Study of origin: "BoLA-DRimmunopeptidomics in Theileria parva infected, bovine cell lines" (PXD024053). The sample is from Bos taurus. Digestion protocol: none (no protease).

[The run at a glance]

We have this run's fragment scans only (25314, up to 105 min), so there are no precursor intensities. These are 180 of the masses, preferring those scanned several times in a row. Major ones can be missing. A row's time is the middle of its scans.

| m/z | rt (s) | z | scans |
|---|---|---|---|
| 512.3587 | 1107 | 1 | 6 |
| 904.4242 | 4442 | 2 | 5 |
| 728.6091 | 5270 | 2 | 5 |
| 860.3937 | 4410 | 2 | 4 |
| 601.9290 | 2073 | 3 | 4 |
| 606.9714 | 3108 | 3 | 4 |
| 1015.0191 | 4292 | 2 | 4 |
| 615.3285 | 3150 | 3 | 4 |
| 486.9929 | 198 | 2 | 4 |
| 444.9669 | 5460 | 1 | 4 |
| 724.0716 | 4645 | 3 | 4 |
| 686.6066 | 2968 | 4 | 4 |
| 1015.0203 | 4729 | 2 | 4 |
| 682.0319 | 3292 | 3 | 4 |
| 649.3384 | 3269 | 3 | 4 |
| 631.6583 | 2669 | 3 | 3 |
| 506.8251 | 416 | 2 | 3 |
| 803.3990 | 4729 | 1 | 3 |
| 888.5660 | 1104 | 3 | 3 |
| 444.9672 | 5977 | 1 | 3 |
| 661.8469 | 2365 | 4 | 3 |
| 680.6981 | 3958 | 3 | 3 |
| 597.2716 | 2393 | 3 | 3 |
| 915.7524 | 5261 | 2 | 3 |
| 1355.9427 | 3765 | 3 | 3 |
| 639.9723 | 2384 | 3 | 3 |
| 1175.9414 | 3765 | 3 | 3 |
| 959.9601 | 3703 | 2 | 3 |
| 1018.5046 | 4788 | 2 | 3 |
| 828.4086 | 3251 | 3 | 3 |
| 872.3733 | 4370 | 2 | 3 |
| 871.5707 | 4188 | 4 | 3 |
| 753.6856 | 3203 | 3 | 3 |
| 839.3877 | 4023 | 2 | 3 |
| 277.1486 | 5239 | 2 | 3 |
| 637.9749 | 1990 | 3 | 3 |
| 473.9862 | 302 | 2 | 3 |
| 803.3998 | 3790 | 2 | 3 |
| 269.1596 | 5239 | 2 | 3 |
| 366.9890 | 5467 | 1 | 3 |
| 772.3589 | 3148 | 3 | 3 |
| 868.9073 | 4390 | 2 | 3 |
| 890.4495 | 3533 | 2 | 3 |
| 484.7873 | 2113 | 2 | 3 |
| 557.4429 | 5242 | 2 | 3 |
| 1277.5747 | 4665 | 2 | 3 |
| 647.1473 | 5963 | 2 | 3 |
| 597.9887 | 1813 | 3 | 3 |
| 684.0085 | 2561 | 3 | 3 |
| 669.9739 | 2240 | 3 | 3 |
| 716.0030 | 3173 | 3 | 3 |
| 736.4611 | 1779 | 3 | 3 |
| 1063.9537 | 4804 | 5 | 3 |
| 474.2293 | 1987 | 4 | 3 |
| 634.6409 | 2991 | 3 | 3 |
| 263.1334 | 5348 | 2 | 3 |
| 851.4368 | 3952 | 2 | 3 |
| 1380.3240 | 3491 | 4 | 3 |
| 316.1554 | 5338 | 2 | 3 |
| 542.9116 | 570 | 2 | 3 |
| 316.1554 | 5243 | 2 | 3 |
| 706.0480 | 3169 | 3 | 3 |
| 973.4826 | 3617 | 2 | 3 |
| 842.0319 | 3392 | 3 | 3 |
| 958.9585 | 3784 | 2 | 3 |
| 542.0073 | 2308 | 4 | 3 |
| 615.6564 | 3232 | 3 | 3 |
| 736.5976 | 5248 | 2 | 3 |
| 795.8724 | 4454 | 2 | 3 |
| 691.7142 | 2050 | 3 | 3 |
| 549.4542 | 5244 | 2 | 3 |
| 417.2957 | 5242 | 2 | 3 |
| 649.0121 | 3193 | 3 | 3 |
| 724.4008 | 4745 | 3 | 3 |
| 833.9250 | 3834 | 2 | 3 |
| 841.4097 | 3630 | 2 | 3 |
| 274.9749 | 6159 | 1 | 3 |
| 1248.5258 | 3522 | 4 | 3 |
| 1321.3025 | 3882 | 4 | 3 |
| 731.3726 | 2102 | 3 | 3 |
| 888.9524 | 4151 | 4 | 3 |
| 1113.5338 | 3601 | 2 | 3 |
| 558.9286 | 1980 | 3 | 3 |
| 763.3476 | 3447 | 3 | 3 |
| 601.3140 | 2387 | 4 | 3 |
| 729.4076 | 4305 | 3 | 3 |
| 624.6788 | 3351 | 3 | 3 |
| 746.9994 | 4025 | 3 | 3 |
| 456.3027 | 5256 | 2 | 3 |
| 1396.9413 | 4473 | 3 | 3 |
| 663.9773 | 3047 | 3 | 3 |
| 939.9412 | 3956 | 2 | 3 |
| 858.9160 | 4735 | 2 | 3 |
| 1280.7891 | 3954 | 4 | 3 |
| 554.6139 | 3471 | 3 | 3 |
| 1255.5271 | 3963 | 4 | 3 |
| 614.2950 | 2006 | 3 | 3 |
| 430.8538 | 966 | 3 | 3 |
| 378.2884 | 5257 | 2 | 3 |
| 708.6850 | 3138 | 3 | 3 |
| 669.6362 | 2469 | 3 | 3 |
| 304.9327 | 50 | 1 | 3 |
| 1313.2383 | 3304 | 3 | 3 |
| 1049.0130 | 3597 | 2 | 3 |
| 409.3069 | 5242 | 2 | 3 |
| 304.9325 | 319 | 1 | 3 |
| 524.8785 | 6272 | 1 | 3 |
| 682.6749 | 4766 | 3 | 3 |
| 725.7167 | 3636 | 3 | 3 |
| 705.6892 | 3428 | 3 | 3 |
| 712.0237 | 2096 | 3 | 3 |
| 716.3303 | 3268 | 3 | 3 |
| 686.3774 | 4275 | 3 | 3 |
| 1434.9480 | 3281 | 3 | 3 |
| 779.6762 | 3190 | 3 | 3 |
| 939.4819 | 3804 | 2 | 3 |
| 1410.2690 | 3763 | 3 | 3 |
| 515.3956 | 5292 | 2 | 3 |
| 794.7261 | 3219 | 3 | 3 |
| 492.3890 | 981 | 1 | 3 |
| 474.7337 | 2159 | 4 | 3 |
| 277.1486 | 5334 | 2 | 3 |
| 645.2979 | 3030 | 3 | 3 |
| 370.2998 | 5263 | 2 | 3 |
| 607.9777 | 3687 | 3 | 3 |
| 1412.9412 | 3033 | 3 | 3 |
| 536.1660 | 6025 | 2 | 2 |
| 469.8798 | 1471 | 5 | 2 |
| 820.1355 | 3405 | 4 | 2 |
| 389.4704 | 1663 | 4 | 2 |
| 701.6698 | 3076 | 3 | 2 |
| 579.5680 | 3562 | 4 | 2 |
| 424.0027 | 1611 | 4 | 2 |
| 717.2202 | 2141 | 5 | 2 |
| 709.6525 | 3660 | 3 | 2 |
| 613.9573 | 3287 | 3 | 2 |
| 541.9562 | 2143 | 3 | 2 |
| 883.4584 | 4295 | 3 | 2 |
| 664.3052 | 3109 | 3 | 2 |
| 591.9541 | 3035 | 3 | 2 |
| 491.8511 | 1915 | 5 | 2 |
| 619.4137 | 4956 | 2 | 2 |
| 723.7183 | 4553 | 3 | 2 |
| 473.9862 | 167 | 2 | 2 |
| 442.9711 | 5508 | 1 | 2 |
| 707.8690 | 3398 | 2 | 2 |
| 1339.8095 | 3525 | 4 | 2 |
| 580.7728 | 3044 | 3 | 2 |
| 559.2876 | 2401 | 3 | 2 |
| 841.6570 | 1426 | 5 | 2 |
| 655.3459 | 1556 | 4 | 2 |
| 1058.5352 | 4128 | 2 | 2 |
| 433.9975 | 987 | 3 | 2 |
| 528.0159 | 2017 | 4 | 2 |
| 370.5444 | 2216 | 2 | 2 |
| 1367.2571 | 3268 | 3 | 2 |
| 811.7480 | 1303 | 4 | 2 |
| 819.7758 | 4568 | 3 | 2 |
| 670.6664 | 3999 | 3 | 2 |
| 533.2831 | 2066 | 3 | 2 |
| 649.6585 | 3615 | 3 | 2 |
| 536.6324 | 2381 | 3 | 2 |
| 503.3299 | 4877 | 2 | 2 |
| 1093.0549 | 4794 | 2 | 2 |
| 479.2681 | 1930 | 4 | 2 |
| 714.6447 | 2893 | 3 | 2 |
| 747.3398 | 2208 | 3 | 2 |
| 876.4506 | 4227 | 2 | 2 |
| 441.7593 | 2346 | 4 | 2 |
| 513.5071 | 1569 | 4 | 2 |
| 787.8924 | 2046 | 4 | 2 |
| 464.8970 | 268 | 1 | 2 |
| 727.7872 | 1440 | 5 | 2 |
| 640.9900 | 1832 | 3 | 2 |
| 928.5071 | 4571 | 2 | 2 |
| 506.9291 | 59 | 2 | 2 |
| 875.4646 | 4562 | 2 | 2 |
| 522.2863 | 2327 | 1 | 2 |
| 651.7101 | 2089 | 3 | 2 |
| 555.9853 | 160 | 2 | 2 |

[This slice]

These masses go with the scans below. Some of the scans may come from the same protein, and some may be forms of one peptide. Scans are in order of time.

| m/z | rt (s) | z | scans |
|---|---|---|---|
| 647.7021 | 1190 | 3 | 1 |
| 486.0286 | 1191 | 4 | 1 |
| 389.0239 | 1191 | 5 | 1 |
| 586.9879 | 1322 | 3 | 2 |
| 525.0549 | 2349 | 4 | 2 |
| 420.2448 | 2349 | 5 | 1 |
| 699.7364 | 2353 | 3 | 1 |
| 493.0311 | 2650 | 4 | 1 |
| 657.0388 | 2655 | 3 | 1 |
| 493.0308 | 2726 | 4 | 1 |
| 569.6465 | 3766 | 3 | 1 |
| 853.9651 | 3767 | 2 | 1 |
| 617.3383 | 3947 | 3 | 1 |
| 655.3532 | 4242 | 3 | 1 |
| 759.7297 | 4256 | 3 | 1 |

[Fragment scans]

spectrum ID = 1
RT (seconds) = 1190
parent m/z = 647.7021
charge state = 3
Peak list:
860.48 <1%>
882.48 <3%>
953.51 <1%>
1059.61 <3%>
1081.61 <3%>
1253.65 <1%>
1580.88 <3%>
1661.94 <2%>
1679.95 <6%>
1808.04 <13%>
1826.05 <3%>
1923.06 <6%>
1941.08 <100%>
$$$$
Match: PKRKAEGDAKGDKAKVKD - very likely
Fragment ions: y8 at 860.48, b8 at 882.48, b9 at 953.51, y10 at 1059.61, b10 at 1081.61, b12 at 1253.65, b15 at 1580.88, b16-H2O at 1661.94, b16 at 1679.95, b17 at 1808.04, precursor at 1941.08

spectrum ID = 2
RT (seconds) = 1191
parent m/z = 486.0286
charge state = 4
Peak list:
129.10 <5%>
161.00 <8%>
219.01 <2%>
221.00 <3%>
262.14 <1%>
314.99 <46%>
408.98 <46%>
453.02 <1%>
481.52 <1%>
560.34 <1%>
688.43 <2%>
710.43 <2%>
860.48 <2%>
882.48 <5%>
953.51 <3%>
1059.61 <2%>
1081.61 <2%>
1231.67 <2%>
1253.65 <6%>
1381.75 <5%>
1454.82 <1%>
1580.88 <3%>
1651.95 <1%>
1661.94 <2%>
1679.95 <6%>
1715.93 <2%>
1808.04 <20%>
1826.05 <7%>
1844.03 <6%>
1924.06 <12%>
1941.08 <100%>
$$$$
The same neutral mass as scan 1, in a different charge state and at about the same time. The peaks in common include scan 1's b9, b10, b12, b15, b16, b17, y8 and y10.
Match: PKRKAEGDAKGDKAKVKD - near certain
Fragment ions: y2 at 262.14, precursor-H2O⁴⁺ at 481.52, y5 at 560.34, y6 at 688.43, b6 at 710.43, y8 at 860.48, b8 at 882.48, b9 at 953.51, y10 at 1059.61, b10 at 1081.61, b12 at 1253.65, b13 at 1381.75, b15 at 1580.88, a16 at 1651.95, b16-H2O at 1661.94, b16 at 1679.95, y16 at 1715.93, b17 at 1808.04, y17 at 1844.03, precursor at 1941.08

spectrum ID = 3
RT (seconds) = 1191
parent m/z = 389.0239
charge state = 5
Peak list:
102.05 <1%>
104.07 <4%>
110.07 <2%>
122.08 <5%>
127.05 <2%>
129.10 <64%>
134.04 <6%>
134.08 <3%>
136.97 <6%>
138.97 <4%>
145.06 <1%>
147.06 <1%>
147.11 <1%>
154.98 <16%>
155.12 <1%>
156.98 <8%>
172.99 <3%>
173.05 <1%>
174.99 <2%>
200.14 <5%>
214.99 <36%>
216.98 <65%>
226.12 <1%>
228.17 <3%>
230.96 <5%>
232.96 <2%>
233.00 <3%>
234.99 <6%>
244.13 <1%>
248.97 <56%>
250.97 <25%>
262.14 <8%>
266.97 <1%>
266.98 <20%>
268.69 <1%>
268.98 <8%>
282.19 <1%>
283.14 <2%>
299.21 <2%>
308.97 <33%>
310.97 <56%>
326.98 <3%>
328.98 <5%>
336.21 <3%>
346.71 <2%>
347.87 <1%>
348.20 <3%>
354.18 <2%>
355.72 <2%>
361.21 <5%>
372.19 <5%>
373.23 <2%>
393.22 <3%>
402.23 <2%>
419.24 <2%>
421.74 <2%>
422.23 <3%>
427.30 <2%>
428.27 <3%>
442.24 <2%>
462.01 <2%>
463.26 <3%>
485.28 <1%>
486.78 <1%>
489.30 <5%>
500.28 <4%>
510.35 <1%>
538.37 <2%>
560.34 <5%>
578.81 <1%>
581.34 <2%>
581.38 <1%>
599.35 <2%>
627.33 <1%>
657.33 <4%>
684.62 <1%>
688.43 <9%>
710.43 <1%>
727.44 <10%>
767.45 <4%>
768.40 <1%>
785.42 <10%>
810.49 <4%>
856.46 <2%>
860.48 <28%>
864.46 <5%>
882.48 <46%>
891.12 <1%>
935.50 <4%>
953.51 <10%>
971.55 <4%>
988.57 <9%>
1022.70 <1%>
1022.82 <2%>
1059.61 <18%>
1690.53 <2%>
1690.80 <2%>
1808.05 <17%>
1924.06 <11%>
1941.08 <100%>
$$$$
The same neutral mass as scan 1, at another charge and at about the same time. Shared peaks include scan 1's b8, b9, b17, y8 and y10.
Match: PKRKAEGDAKGDKAKVKD - very likely
Fragment ions: imm(E) at 102.05, y1 at 134.04, y2-H2O at 244.13, y2 at 262.14, b5-H2O²⁺ at 282.19, AKV internal at 299.21, y6-NH3²⁺ at 336.21, b6-H2O²⁺ at 346.71, b6²⁺ at 355.72, y3 at 361.21, GDAK internal at 372.19, y7²⁺ at 402.23, y8-H2O²⁺ at 421.74, y8-NH3²⁺ at 422.23, KAKV internal at 427.30, RKAE internal at 485.28, y4 at 489.30, b4 at 510.35, y5 at 560.34, b5 at 581.38, b12²⁺ at 627.33, y6 at 688.43, b6 at 710.43, b7 at 767.45, y8 at 860.48, b8-H2O at 864.46, b8 at 882.48, b9-H2O at 935.50, b9 at 953.51, y9-NH3 at 971.55, y9 at 988.57, y10 at 1059.61, b17 at 1808.05, precursor at 1941.08

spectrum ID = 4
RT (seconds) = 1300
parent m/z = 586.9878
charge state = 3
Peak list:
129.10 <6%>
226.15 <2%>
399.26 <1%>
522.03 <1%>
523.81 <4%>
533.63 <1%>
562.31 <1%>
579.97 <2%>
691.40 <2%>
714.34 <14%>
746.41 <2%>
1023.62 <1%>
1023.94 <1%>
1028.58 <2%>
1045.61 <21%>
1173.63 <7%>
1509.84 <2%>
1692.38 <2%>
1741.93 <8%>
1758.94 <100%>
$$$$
Match: not identified

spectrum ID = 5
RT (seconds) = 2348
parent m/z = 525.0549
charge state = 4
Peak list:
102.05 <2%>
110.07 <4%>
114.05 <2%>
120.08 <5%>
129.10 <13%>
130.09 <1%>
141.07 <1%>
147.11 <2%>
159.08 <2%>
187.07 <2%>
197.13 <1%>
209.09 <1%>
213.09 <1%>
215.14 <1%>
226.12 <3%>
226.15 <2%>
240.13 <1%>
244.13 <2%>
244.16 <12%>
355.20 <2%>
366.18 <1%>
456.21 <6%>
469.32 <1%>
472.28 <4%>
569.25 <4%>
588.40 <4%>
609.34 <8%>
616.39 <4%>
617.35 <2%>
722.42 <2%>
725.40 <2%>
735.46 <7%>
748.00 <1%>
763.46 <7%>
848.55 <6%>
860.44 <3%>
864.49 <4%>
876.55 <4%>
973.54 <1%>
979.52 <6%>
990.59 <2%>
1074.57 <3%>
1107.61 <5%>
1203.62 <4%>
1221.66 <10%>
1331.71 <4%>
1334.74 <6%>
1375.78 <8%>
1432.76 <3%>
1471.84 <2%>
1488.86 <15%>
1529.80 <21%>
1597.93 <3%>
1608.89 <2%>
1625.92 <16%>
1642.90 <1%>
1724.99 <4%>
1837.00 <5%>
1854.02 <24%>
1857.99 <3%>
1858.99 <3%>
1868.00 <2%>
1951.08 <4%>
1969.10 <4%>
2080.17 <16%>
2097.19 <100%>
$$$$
Match: KRALFFLNKDAALHVEPK - near certain
Fragment ions: imm(E) at 102.05, imm(H) at 110.07, imm(F) at 120.08, y1-H2O at 129.10, y1-NH3 at 130.09, y1 at 147.11, DA-CO internal at 159.08, DA internal at 187.07, y2-H2O at 226.15, KD internal at 244.13, y2 at 244.16, y3-H2O at 355.20, HVE internal at 366.18, b4 at 469.32, y4 at 472.28, a5 at 588.40, y5 at 609.34, b5 at 616.39, b10²⁺ at 617.35, y6 at 722.42, a6 at 735.46, b6 at 763.46, a7 at 848.55, y8 at 864.49, b7 at 876.55, y9 at 979.52, b8 at 990.59, y10 at 1107.61, y11 at 1221.66, y12 at 1334.74, b12 at 1375.78, b13-NH3 at 1471.84, b13 at 1488.86, a14 at 1597.93, b14-NH3 at 1608.89, b14 at 1625.92, b15 at 1724.99, b16-NH3 at 1837.00, b16 at 1854.02, b17 at 1951.08, y17 at 1969.10, precursor at 2097.19

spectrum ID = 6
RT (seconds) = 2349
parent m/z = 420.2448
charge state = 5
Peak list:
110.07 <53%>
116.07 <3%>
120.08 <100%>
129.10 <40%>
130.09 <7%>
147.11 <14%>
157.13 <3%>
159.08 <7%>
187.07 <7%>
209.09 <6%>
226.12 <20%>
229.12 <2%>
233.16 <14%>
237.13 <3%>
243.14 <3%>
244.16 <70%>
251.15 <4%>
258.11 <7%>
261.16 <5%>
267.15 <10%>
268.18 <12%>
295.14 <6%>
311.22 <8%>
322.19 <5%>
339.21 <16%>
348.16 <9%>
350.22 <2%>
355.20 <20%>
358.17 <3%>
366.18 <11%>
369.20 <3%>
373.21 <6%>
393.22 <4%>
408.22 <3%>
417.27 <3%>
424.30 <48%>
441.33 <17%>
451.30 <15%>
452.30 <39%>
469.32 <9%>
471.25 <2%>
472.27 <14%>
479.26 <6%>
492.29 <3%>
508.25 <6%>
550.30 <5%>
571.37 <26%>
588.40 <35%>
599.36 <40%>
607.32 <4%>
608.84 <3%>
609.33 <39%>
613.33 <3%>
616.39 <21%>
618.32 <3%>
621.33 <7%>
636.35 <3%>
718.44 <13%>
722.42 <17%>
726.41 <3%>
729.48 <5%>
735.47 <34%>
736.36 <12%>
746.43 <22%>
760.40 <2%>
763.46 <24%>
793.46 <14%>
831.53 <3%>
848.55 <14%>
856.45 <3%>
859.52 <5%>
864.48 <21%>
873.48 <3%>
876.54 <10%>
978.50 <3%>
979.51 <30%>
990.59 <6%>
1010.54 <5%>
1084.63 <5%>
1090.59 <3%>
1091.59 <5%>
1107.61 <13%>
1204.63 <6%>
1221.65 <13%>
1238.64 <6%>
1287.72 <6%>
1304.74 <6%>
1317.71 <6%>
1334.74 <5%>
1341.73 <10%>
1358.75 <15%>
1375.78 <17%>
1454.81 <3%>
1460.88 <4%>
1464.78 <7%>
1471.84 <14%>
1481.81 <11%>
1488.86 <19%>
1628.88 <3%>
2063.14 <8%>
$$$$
The same neutral mass as scan 5, at another charge and at about the same time. Recurring here: that scan's y2, y4, y5, y6, y9, y10, y11 and y12.
Match: KRALFFLNKDAALHVEPK - near certain
Fragment ions: imm(H) at 110.07, imm(F) at 120.08, y1-H2O at 129.10, y1-NH3 at 130.09, y1 at 147.11, DA-CO internal at 159.08, DA internal at 187.07, VE internal at 229.12, LF-CO internal at 233.16, HV internal at 237.13, NK internal at 243.14, y2 at 244.16, LH internal at 251.15, DAA internal at 258.11, LF internal at 261.16, FF-CO internal at 267.15, b2-NH3 at 268.18, FF internal at 295.14, ALH internal at 322.19, b3-NH3 at 339.21, HVE-H2O internal at 348.16, LHV internal at 350.22, y3-H2O at 355.20, NKD internal at 358.17, HVE internal at 366.18, y3 at 373.21, AALH internal at 393.22, LFF internal at 408.22, a4 at 441.33, b4-NH3 at 452.30, b4 at 469.32, LNKD internal at 471.25, y4 at 472.27, LHVE internal at 479.26, a5 at 588.40, b5-NH3 at 599.36, b10-NH3²⁺ at 608.84, y5 at 609.33, b5 at 616.39, y6 at 722.42, b6-NH3 at 746.43, b6 at 763.46, y7 at 793.46, a7 at 848.55, b7-NH3 at 859.52, b7 at 876.54, y9 at 979.51, b8 at 990.59, y10-NH3 at 1090.59, y10 at 1107.61, y11-NH3 at 1204.63, y11 at 1221.65, b11-NH3 at 1287.72, b11 at 1304.74, y12-NH3 at 1317.71, y12 at 1334.74, b12-NH3 at 1358.75, b12 at 1375.78, a13 at 1460.88, y13-NH3 at 1464.78, b13-NH3 at 1471.84, y13 at 1481.81, b13 at 1488.86, y14 at 1628.88

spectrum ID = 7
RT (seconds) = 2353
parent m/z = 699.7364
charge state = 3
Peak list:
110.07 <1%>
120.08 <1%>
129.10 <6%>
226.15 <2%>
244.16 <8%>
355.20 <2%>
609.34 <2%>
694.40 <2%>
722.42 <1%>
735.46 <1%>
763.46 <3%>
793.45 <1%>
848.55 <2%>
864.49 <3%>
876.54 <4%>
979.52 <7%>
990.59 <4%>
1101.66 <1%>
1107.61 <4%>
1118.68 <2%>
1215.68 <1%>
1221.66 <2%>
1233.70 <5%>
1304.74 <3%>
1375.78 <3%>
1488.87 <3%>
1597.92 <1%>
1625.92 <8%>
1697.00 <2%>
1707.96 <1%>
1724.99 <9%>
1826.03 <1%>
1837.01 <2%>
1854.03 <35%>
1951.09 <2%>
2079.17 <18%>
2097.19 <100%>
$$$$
The same neutral mass as scan 6, in a different charge state and at about the same time. The peaks in common include scan 6's b13, y2, y5, y6, y7, y9, y10 and y11.
Match: KRALFFLNKDAALHVEPK - near certain
Fragment ions: imm(H) at 110.07, imm(F) at 120.08, y1-H2O at 129.10, y2-H2O at 226.15, y2 at 244.16, y3-H2O at 355.20, y5 at 609.34, y6 at 722.42, a6 at 735.46, b6 at 763.46, y7 at 793.45, a7 at 848.55, y8 at 864.49, b7 at 876.54, y9 at 979.52, b8 at 990.59, b9-NH3 at 1101.66, y10 at 1107.61, b9 at 1118.68, y11 at 1221.66, b10 at 1233.70, b11 at 1304.74, b12 at 1375.78, b13 at 1488.87, a14 at 1597.92, b14 at 1625.92, a15 at 1697.00, b15-NH3 at 1707.96, b15 at 1724.99, a16 at 1826.03, b16-NH3 at 1837.01, b16 at 1854.03, b17 at 1951.09, precursor at 2097.19

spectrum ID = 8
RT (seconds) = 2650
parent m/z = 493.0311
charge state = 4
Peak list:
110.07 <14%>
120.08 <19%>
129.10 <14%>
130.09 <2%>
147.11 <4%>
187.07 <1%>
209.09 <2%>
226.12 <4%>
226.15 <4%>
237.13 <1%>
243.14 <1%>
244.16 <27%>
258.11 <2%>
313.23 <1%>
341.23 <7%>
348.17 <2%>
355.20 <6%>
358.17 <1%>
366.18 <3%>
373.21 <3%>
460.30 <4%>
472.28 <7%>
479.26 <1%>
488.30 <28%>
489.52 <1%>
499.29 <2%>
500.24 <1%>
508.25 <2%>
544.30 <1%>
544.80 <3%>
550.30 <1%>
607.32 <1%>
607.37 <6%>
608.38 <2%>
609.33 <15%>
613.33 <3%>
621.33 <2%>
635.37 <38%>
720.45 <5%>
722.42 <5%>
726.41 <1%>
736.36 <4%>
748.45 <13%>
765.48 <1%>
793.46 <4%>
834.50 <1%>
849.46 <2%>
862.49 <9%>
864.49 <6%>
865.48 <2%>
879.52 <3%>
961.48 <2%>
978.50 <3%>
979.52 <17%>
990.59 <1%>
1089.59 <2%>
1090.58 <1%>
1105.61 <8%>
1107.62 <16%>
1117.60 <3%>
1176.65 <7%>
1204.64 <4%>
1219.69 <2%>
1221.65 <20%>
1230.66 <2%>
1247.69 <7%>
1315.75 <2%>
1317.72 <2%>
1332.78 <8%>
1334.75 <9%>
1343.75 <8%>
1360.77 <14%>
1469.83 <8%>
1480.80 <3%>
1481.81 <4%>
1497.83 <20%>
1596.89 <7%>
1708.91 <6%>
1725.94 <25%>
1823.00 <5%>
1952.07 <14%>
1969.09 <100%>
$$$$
Against scan 7, the neutral mass is about 128.09 Da lighter. The peaks in common include scan 7's y2, y5, y6, y7, y8, y9, y10 and y11. Shifted by that mass: that scan's b6 to 635.37 (b5 here), b7 to 748.45 (b6 here), b8 to 862.49 (b7 here), b9 to 990.59 (b8 here), b10 to 1105.61 (b9 here).
Match: RALFFLNKDAALHVEPK - near certain
Fragment ions: imm(H) at 110.07, imm(F) at 120.08, y1-H2O at 129.10, y1-NH3 at 130.09, y1 at 147.11, DA internal at 187.07, y2-H2O at 226.15, HV internal at 237.13, NK internal at 243.14, y2 at 244.16, DAA internal at 258.11, a3 at 313.23, b3 at 341.23, HVE-H2O internal at 348.17, y3-H2O at 355.20, NKD internal at 358.17, HVE internal at 366.18, y3 at 373.21, a4 at 460.30, y4 at 472.28, LHVE internal at 479.26, b4 at 488.30, b9-H2O²⁺ at 544.30, b9-NH3²⁺ at 544.80, a5 at 607.37, y5 at 609.33, b5 at 635.37, a6 at 720.45, y6 at 722.42, b6 at 748.45, y7 at 793.46, a7 at 834.50, b7 at 862.49, y8 at 864.49, y9 at 979.52, b8 at 990.59, y10-H2O at 1089.59, y10-NH3 at 1090.58, b9 at 1105.61, y10 at 1107.62, b10 at 1176.65, a11 at 1219.69, y11 at 1221.65, b11-NH3 at 1230.66, b11 at 1247.69, y12-NH3 at 1317.72, a12 at 1332.78, y12 at 1334.75, b12-NH3 at 1343.75, b12 at 1360.77, a13 at 1469.83, b13-NH3 at 1480.80, y13 at 1481.81, b13 at 1497.83, b14 at 1596.89, b15-NH3 at 1708.91, b15 at 1725.94, b16 at 1823.00, precursor at 1969.09

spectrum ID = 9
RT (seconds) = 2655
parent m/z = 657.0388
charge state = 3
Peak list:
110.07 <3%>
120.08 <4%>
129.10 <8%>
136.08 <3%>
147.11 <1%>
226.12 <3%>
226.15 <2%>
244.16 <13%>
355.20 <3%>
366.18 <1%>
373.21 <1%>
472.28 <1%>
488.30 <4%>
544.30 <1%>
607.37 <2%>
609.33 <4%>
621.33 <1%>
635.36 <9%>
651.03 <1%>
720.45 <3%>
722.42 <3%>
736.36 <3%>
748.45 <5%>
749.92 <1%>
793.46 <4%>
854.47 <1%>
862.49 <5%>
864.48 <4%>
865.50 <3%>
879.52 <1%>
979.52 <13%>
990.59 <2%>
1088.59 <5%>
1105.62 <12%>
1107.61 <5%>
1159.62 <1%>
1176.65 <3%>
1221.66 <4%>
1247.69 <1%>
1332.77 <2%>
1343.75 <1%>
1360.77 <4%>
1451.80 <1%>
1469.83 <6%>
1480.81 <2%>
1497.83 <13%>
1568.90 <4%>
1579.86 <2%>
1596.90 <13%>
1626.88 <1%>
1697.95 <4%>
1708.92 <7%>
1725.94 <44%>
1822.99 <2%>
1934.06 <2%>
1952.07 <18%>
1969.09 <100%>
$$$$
The same neutral mass as scan 8, in a different charge state and at about the same time. Recurring here: that scan's y3, y4, y5, y6, y7, y9, y10 and y11.
Match: RALFFLNKDAALHVEPK - near certain
Fragment ions: imm(H) at 110.07, imm(F) at 120.08, y1-H2O at 129.10, y1 at 147.11, y2-H2O at 226.15, y2 at 244.16, y3-H2O at 355.20, HVE internal at 366.18, y3 at 373.21, y4 at 472.28, b4 at 488.30, b9-H2O²⁺ at 544.30, a5 at 607.37, y5 at 609.33, b5 at 635.36, precursor-H2O³⁺ at 651.03, a6 at 720.45, y6 at 722.42, b6 at 748.45, y7 at 793.46, b15-H2O²⁺ at 854.47, b7 at 862.49, y9 at 979.52, b8 at 990.59, b9-NH3 at 1088.59, b9 at 1105.62, y10 at 1107.61, b10-NH3 at 1159.62, b10 at 1176.65, y11 at 1221.66, b11 at 1247.69, a12 at 1332.77, b12-NH3 at 1343.75, b12 at 1360.77, a13 at 1469.83, b13-NH3 at 1480.81, b13 at 1497.83, a14 at 1568.90, b14-NH3 at 1579.86, b14 at 1596.90, a15 at 1697.95, b15-NH3 at 1708.92, b15 at 1725.94, b16 at 1822.99, precursor at 1969.09

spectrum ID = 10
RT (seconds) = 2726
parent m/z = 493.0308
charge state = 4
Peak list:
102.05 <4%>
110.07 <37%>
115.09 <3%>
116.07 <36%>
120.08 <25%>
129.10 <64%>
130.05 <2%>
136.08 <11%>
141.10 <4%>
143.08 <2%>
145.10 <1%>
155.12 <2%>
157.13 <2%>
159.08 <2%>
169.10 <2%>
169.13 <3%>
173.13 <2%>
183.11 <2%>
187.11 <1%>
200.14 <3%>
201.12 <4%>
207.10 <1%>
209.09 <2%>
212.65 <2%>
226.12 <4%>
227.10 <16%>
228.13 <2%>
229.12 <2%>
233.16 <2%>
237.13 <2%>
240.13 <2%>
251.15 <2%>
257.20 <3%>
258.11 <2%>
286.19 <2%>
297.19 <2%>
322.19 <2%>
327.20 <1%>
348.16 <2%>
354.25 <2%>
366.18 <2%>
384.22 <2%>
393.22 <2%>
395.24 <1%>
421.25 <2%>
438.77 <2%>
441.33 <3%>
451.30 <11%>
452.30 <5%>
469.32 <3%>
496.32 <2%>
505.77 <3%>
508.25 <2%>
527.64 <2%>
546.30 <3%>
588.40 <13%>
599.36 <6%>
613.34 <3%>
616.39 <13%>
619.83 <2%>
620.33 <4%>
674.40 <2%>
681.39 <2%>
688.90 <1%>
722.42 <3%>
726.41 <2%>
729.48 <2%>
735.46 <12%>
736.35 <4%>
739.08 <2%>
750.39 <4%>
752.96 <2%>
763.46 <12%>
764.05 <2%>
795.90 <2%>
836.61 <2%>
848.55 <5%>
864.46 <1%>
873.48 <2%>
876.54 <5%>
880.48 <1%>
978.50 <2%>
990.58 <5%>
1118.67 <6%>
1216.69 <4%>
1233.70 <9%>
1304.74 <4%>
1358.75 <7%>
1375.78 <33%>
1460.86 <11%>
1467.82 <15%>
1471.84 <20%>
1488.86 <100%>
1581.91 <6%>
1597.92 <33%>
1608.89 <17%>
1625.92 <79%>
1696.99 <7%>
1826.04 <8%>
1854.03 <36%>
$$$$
Against scan 7, the neutral mass is about 128.09 Da lighter. Shared peaks include that scan's b8, b9, b10, b11, b12, b13, b14 and b16. Moved by the same mass: scan 7's y2 to 116.07 (y1 here).
Match: KRALFFLNKDAALHVEP - near certain
Fragment ions: imm(E) at 102.05, imm(H) at 110.07, AA-CO internal at 115.09, y1 at 116.07, imm(F) at 120.08, AA internal at 143.08, LN-CO internal at 200.14, VE-CO internal at 201.12, y2-H2O at 227.10, LN internal at 228.13, VE internal at 229.12, HV internal at 237.13, LH internal at 251.15, DAA internal at 258.11, ALH internal at 322.19, HVE-H2O internal at 348.16, HVE internal at 366.18, AALH internal at 393.22, ALHV internal at 421.25, b7²⁺ at 438.77, a4 at 441.33, b4-NH3 at 452.30, b4 at 469.32, a5 at 588.40, b5-NH3 at 599.36, b5 at 616.39, a6 at 735.46, b6 at 763.46, a7 at 848.55, b7 at 876.54, b8 at 990.58, b9 at 1118.67, b10-NH3 at 1216.69, b10 at 1233.70, b11 at 1304.74, b12-NH3 at 1358.75, b12 at 1375.78, a13 at 1460.86, b13-NH3 at 1471.84, b13 at 1488.86, a14 at 1597.92, b14-NH3 at 1608.89, b14 at 1625.92, a16 at 1826.04, b16 at 1854.03

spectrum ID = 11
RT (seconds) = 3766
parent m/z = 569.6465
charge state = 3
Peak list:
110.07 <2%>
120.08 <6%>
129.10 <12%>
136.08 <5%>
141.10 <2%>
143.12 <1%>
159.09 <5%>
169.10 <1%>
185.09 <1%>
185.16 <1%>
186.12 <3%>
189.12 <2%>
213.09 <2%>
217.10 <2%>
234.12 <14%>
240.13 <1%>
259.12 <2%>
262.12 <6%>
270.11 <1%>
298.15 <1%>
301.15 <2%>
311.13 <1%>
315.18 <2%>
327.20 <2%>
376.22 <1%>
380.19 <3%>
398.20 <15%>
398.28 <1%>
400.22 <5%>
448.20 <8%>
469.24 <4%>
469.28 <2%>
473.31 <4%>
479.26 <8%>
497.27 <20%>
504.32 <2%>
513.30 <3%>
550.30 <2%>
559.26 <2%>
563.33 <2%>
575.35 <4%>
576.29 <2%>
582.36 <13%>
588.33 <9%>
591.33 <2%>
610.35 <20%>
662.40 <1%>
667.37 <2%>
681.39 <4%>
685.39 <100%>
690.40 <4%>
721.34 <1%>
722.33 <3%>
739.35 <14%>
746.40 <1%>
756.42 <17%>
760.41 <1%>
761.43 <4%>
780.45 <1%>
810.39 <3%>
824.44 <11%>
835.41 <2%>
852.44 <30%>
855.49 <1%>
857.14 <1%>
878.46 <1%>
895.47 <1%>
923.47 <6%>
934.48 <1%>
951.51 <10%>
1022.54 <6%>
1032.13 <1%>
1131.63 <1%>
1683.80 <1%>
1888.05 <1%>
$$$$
Match: NFWKYLVAPDGKVIG - near certain
Fragment ions: imm(F) at 120.08, imm(Y) at 136.08, AP-CO internal at 141.10, imm(W) at 159.09, AP internal at 169.10, PD-CO internal at 185.09, GK internal at 186.12, y2 at 189.12, PD internal at 213.09, a2 at 234.12, b2 at 262.12, PDG internal at 270.11, DGK internal at 301.15, WK internal at 315.18, YLV internal at 376.22, PDGK internal at 398.20, y4-H2O at 398.28, DGKV internal at 400.22, b3 at 448.20, y5 at 473.31, PDGKV internal at 497.27, KYLV internal at 504.32, b4-NH3 at 559.26, b4 at 576.29, y6 at 588.33, WKYL internal at 591.33, PDGKVI internal at 610.35, y7-H2O at 667.37, y7 at 685.39, b5-H2O at 721.34, b5-NH3 at 722.33, b5 at 739.35, y8 at 756.42, a6 at 824.44, b6-NH3 at 835.41, b6 at 852.44, y9 at 855.49, b7-NH3 at 934.48, b7 at 951.51, b8 at 1022.54, y11 at 1131.63

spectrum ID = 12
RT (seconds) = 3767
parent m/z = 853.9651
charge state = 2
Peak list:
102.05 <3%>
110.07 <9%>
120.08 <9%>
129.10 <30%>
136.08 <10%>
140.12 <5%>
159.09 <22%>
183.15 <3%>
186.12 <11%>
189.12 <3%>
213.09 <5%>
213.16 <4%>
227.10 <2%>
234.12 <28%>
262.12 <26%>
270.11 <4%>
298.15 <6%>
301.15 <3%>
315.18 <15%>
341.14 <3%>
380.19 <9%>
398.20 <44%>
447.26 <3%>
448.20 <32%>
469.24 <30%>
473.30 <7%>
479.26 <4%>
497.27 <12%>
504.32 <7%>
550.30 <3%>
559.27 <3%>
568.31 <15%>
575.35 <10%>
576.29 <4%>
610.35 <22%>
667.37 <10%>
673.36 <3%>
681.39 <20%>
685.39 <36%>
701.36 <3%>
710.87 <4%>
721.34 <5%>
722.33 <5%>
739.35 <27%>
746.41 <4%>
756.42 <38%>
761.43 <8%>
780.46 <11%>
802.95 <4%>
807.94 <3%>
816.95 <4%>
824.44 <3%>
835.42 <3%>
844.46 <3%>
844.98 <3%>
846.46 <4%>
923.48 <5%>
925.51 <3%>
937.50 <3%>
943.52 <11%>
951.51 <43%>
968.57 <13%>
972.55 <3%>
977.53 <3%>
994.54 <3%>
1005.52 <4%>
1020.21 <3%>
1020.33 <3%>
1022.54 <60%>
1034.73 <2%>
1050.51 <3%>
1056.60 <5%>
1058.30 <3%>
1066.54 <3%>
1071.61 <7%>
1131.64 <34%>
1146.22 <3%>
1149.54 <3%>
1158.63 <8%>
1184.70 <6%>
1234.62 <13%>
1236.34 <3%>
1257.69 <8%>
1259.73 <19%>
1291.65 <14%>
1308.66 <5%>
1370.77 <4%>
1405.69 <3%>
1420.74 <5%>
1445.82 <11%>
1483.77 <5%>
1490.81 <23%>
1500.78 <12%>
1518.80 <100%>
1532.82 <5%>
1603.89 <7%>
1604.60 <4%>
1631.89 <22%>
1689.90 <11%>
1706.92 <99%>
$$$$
The same neutral mass as scan 11, at another charge and at about the same time. The peaks in common include that scan's b5, b7, b8, y2, y5, y7, y8 and y11.
Match: NFWKYLVAPDGKVIG - near certain
Fragment ions: imm(F) at 120.08, imm(Y) at 136.08, imm(W) at 159.09, GK internal at 186.12, y2 at 189.12, PD internal at 213.09, LV internal at 213.16, a2 at 234.12, b2 at 262.12, PDG internal at 270.11, DGK internal at 301.15, WK internal at 315.18, APDG internal at 341.14, PDGK internal at 398.20, YLVA internal at 447.26, b3 at 448.20, y5 at 473.30, PDGKV internal at 497.27, KYLV internal at 504.32, b4-NH3 at 559.27, b4 at 576.29, PDGKVI internal at 610.35, y7-H2O at 667.37, y7 at 685.39, b12-H2O²⁺ at 701.36, b5-H2O at 721.34, b5-NH3 at 722.33, b5 at 739.35, y8 at 756.42, b14-NH3²⁺ at 807.94, b6-NH3 at 835.42, b7 at 951.51, y10 at 968.57, a8 at 994.54, b8-NH3 at 1005.52, b8 at 1022.54, y11 at 1131.64, b10 at 1234.62, y12 at 1259.73, y13 at 1445.82, a13 at 1490.81, b13 at 1518.80, a14 at 1603.89, b14 at 1631.89, precursor at 1706.92

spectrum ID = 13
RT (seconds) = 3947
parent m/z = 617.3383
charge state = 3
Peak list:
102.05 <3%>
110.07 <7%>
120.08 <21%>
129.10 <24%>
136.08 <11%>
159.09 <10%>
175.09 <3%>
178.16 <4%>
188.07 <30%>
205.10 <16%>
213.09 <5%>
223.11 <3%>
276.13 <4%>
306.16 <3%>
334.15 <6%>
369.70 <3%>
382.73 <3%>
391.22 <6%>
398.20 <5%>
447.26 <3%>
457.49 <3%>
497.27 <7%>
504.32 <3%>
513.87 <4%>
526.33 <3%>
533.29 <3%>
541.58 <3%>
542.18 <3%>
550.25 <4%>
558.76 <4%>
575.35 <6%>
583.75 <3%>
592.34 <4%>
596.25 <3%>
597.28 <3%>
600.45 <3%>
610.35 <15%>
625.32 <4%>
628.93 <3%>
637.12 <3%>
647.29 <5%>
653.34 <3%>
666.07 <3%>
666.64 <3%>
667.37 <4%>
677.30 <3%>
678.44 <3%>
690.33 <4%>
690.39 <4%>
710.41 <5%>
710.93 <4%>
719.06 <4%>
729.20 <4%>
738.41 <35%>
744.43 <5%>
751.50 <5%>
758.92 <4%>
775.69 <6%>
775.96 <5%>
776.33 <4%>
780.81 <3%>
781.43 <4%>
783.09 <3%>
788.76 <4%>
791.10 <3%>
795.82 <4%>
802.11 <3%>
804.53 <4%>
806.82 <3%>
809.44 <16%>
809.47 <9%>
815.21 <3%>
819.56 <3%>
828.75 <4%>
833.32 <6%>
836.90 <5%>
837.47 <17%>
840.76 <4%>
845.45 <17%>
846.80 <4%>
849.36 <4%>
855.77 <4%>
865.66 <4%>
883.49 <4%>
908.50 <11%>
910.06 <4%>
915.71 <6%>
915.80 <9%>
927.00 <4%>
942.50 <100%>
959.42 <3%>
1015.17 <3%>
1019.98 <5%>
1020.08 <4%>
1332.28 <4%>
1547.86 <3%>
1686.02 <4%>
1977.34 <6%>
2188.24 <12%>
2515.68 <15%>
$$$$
Match: FWKYLVAPDGKVIGAW - near certain
Fragment ions: imm(F) at 120.08, imm(Y) at 136.08, imm(W) at 159.09, y1 at 205.10, y2 at 276.13, a2 at 306.16, b2 at 334.15, b5²⁺ at 369.70, PDGK internal at 398.20, YLVA internal at 447.26, PDGKV internal at 497.27, KYLV internal at 504.32, PDGKVI internal at 610.35, b4 at 625.32, b11²⁺ at 653.34, b5 at 738.41, y14²⁺ at 758.92, a6 at 809.47, b6 at 837.47, y8 at 845.45, b7 at 908.50, y9 at 942.50

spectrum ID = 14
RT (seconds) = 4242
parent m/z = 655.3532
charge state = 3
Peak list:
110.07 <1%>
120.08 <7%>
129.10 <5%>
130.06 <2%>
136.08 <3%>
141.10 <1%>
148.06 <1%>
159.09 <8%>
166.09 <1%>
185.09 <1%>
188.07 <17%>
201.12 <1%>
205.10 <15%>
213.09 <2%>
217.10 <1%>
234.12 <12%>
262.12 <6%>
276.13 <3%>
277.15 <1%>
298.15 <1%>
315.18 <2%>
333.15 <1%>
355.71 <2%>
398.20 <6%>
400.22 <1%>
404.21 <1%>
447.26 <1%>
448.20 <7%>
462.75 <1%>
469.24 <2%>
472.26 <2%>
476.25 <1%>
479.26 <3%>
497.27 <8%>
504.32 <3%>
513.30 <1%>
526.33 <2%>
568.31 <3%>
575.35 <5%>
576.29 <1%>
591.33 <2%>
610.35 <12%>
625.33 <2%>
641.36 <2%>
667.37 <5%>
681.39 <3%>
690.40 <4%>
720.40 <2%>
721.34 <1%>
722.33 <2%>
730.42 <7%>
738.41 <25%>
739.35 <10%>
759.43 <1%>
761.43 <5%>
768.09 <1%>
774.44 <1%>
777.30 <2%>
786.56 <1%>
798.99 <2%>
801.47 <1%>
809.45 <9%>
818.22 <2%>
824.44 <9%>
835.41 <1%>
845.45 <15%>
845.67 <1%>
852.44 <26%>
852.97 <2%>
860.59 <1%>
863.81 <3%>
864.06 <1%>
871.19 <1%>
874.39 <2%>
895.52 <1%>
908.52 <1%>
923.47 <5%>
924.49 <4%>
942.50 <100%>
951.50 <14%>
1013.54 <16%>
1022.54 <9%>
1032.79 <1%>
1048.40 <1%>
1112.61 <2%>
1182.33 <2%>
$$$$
Relative to scan 13, this peptide measures about 114.04 Da heavier. The peaks in common include that scan's y1, y2, y8 and y9. Shifted by that mass: scan 13's b2 to 448.20 (b3 here), b4 to 739.35 (b5 here), b5 to 852.44 (b6 here), b6 to 951.50 (b7 here), b7 to 1022.54 (b8 here).
Match: NFWKYLVAPDGKVIGAW - near certain
Fragment ions: imm(F) at 120.08, imm(Y) at 136.08, imm(W) at 159.09, PD-CO internal at 185.09, y1 at 205.10, PD internal at 213.09, a2 at 234.12, b2 at 262.12, y2 at 276.13, YL internal at 277.15, WK internal at 315.18, y3 at 333.15, PDGK internal at 398.20, DGKV internal at 400.22, YLVA internal at 447.26, b3 at 448.20, y9-H2O²⁺ at 462.75, b7²⁺ at 476.25, PDGKV internal at 497.27, KYLV internal at 504.32, b4 at 576.29, WKYL internal at 591.33, PDGKVI internal at 610.35, b5-H2O at 721.34, b5-NH3 at 722.33, y7 at 730.42, b5 at 739.35, a6 at 824.44, b6-NH3 at 835.41, y8 at 845.45, b6 at 852.44, y9-H2O at 924.49, y9 at 942.50, b7 at 951.50, y10 at 1013.54, b8 at 1022.54, y11 at 1112.61

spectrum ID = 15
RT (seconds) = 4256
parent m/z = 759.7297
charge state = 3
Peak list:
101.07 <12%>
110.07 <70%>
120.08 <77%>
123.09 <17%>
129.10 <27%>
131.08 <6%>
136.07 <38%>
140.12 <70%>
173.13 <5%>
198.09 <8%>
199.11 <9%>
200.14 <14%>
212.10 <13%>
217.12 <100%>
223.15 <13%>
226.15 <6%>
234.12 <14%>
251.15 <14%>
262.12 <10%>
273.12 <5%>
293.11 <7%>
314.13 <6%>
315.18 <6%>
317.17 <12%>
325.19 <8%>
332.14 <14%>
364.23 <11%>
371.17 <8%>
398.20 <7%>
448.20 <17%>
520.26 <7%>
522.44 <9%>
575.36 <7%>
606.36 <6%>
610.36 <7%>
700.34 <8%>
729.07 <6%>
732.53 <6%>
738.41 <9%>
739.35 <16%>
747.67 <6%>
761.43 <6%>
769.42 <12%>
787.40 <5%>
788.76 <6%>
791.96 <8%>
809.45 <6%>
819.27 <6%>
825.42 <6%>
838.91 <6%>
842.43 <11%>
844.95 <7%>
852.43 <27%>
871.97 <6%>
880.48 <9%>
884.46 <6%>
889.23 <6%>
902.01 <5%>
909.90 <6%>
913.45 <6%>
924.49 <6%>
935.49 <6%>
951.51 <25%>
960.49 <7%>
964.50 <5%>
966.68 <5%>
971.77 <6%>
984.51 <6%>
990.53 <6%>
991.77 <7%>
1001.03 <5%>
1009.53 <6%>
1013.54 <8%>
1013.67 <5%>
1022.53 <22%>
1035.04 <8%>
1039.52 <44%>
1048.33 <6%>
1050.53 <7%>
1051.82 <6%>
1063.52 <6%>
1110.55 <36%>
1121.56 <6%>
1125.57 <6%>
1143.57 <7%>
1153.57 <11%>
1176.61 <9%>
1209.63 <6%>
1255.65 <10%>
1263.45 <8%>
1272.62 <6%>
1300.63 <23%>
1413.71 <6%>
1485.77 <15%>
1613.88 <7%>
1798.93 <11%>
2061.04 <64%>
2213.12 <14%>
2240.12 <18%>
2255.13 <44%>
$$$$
Against scan 14, this peptide measures about 313.13 Da heavier. Recurring here: that scan's b2, b3, b5, b6, b7 and b8.
Match: NFWKYLVAPDGKVIGAWDPT - near certain
Fragment ions: imm(F) at 120.08, imm(Y) at 136.07, y2-H2O at 199.11, y2 at 217.12, a2 at 234.12, b2 at 262.12, y3-H2O at 314.13, y3 at 332.14, PDGK internal at 398.20, b3 at 448.20, PDGKVI internal at 610.36, b5 at 739.35, y16-H2O²⁺ at 842.43, b15²⁺ at 844.95, b6 at 852.43, b16-NH3²⁺ at 871.97, b16²⁺ at 880.48, b7 at 951.51, b17-H2O²⁺ at 964.50, b8 at 1022.53, b14-H2O at 1613.88, b18 at 2061.04

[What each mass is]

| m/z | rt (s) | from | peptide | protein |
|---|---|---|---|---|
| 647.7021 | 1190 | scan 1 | PKRKAEGDAKGDKAKVKD | Non-histone chromosomal protein HMG-17 (G3MY00) |
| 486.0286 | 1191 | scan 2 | PKRKAEGDAKGDKAKVKD | Non-histone chromosomal protein HMG-17 (G3MY00) |
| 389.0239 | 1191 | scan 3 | PKRKAEGDAKGDKAKVKD | Non-histone chromosomal protein HMG-17 (G3MY00) |
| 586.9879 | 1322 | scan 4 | unassigned | - |
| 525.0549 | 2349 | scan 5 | KRALFFLNKDAALHVEPK | FLT1 |
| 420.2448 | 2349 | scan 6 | KRALFFLNKDAALHVEPK | FLT1 |
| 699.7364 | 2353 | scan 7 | KRALFFLNKDAALHVEPK | FLT1 |
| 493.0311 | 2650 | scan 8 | RALFFLNKDAALHVEPK | FLT1 |
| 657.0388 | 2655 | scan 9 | RALFFLNKDAALHVEPK | FLT1 |
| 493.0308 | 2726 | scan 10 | KRALFFLNKDAALHVEP | FLT1 |
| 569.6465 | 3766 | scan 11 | NFWKYLVAPDGKVIG | GPX7 |
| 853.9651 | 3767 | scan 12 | NFWKYLVAPDGKVIG | GPX7 |
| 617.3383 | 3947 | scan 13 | FWKYLVAPDGKVIGAW | GPX7 |
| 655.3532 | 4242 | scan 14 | NFWKYLVAPDGKVIGAW | GPX7 |
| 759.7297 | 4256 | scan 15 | NFWKYLVAPDGKVIGAWDPT | GPX7 |

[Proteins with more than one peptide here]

- Scans 5, 6, 7, 8, 9 and 10: 3 peptides of Vascular endothelial growth factor receptor 1 (FLT1, A0AAA9SN20). These scans cover residues 1055-1072 of its 1467 residues.
- Scans 11, 12, 13, 14 and 15: 4 peptides of Glutathione peroxidase 7 (GPX7, A6QLY2). These scans cover residues 142-161 of its 186 residues.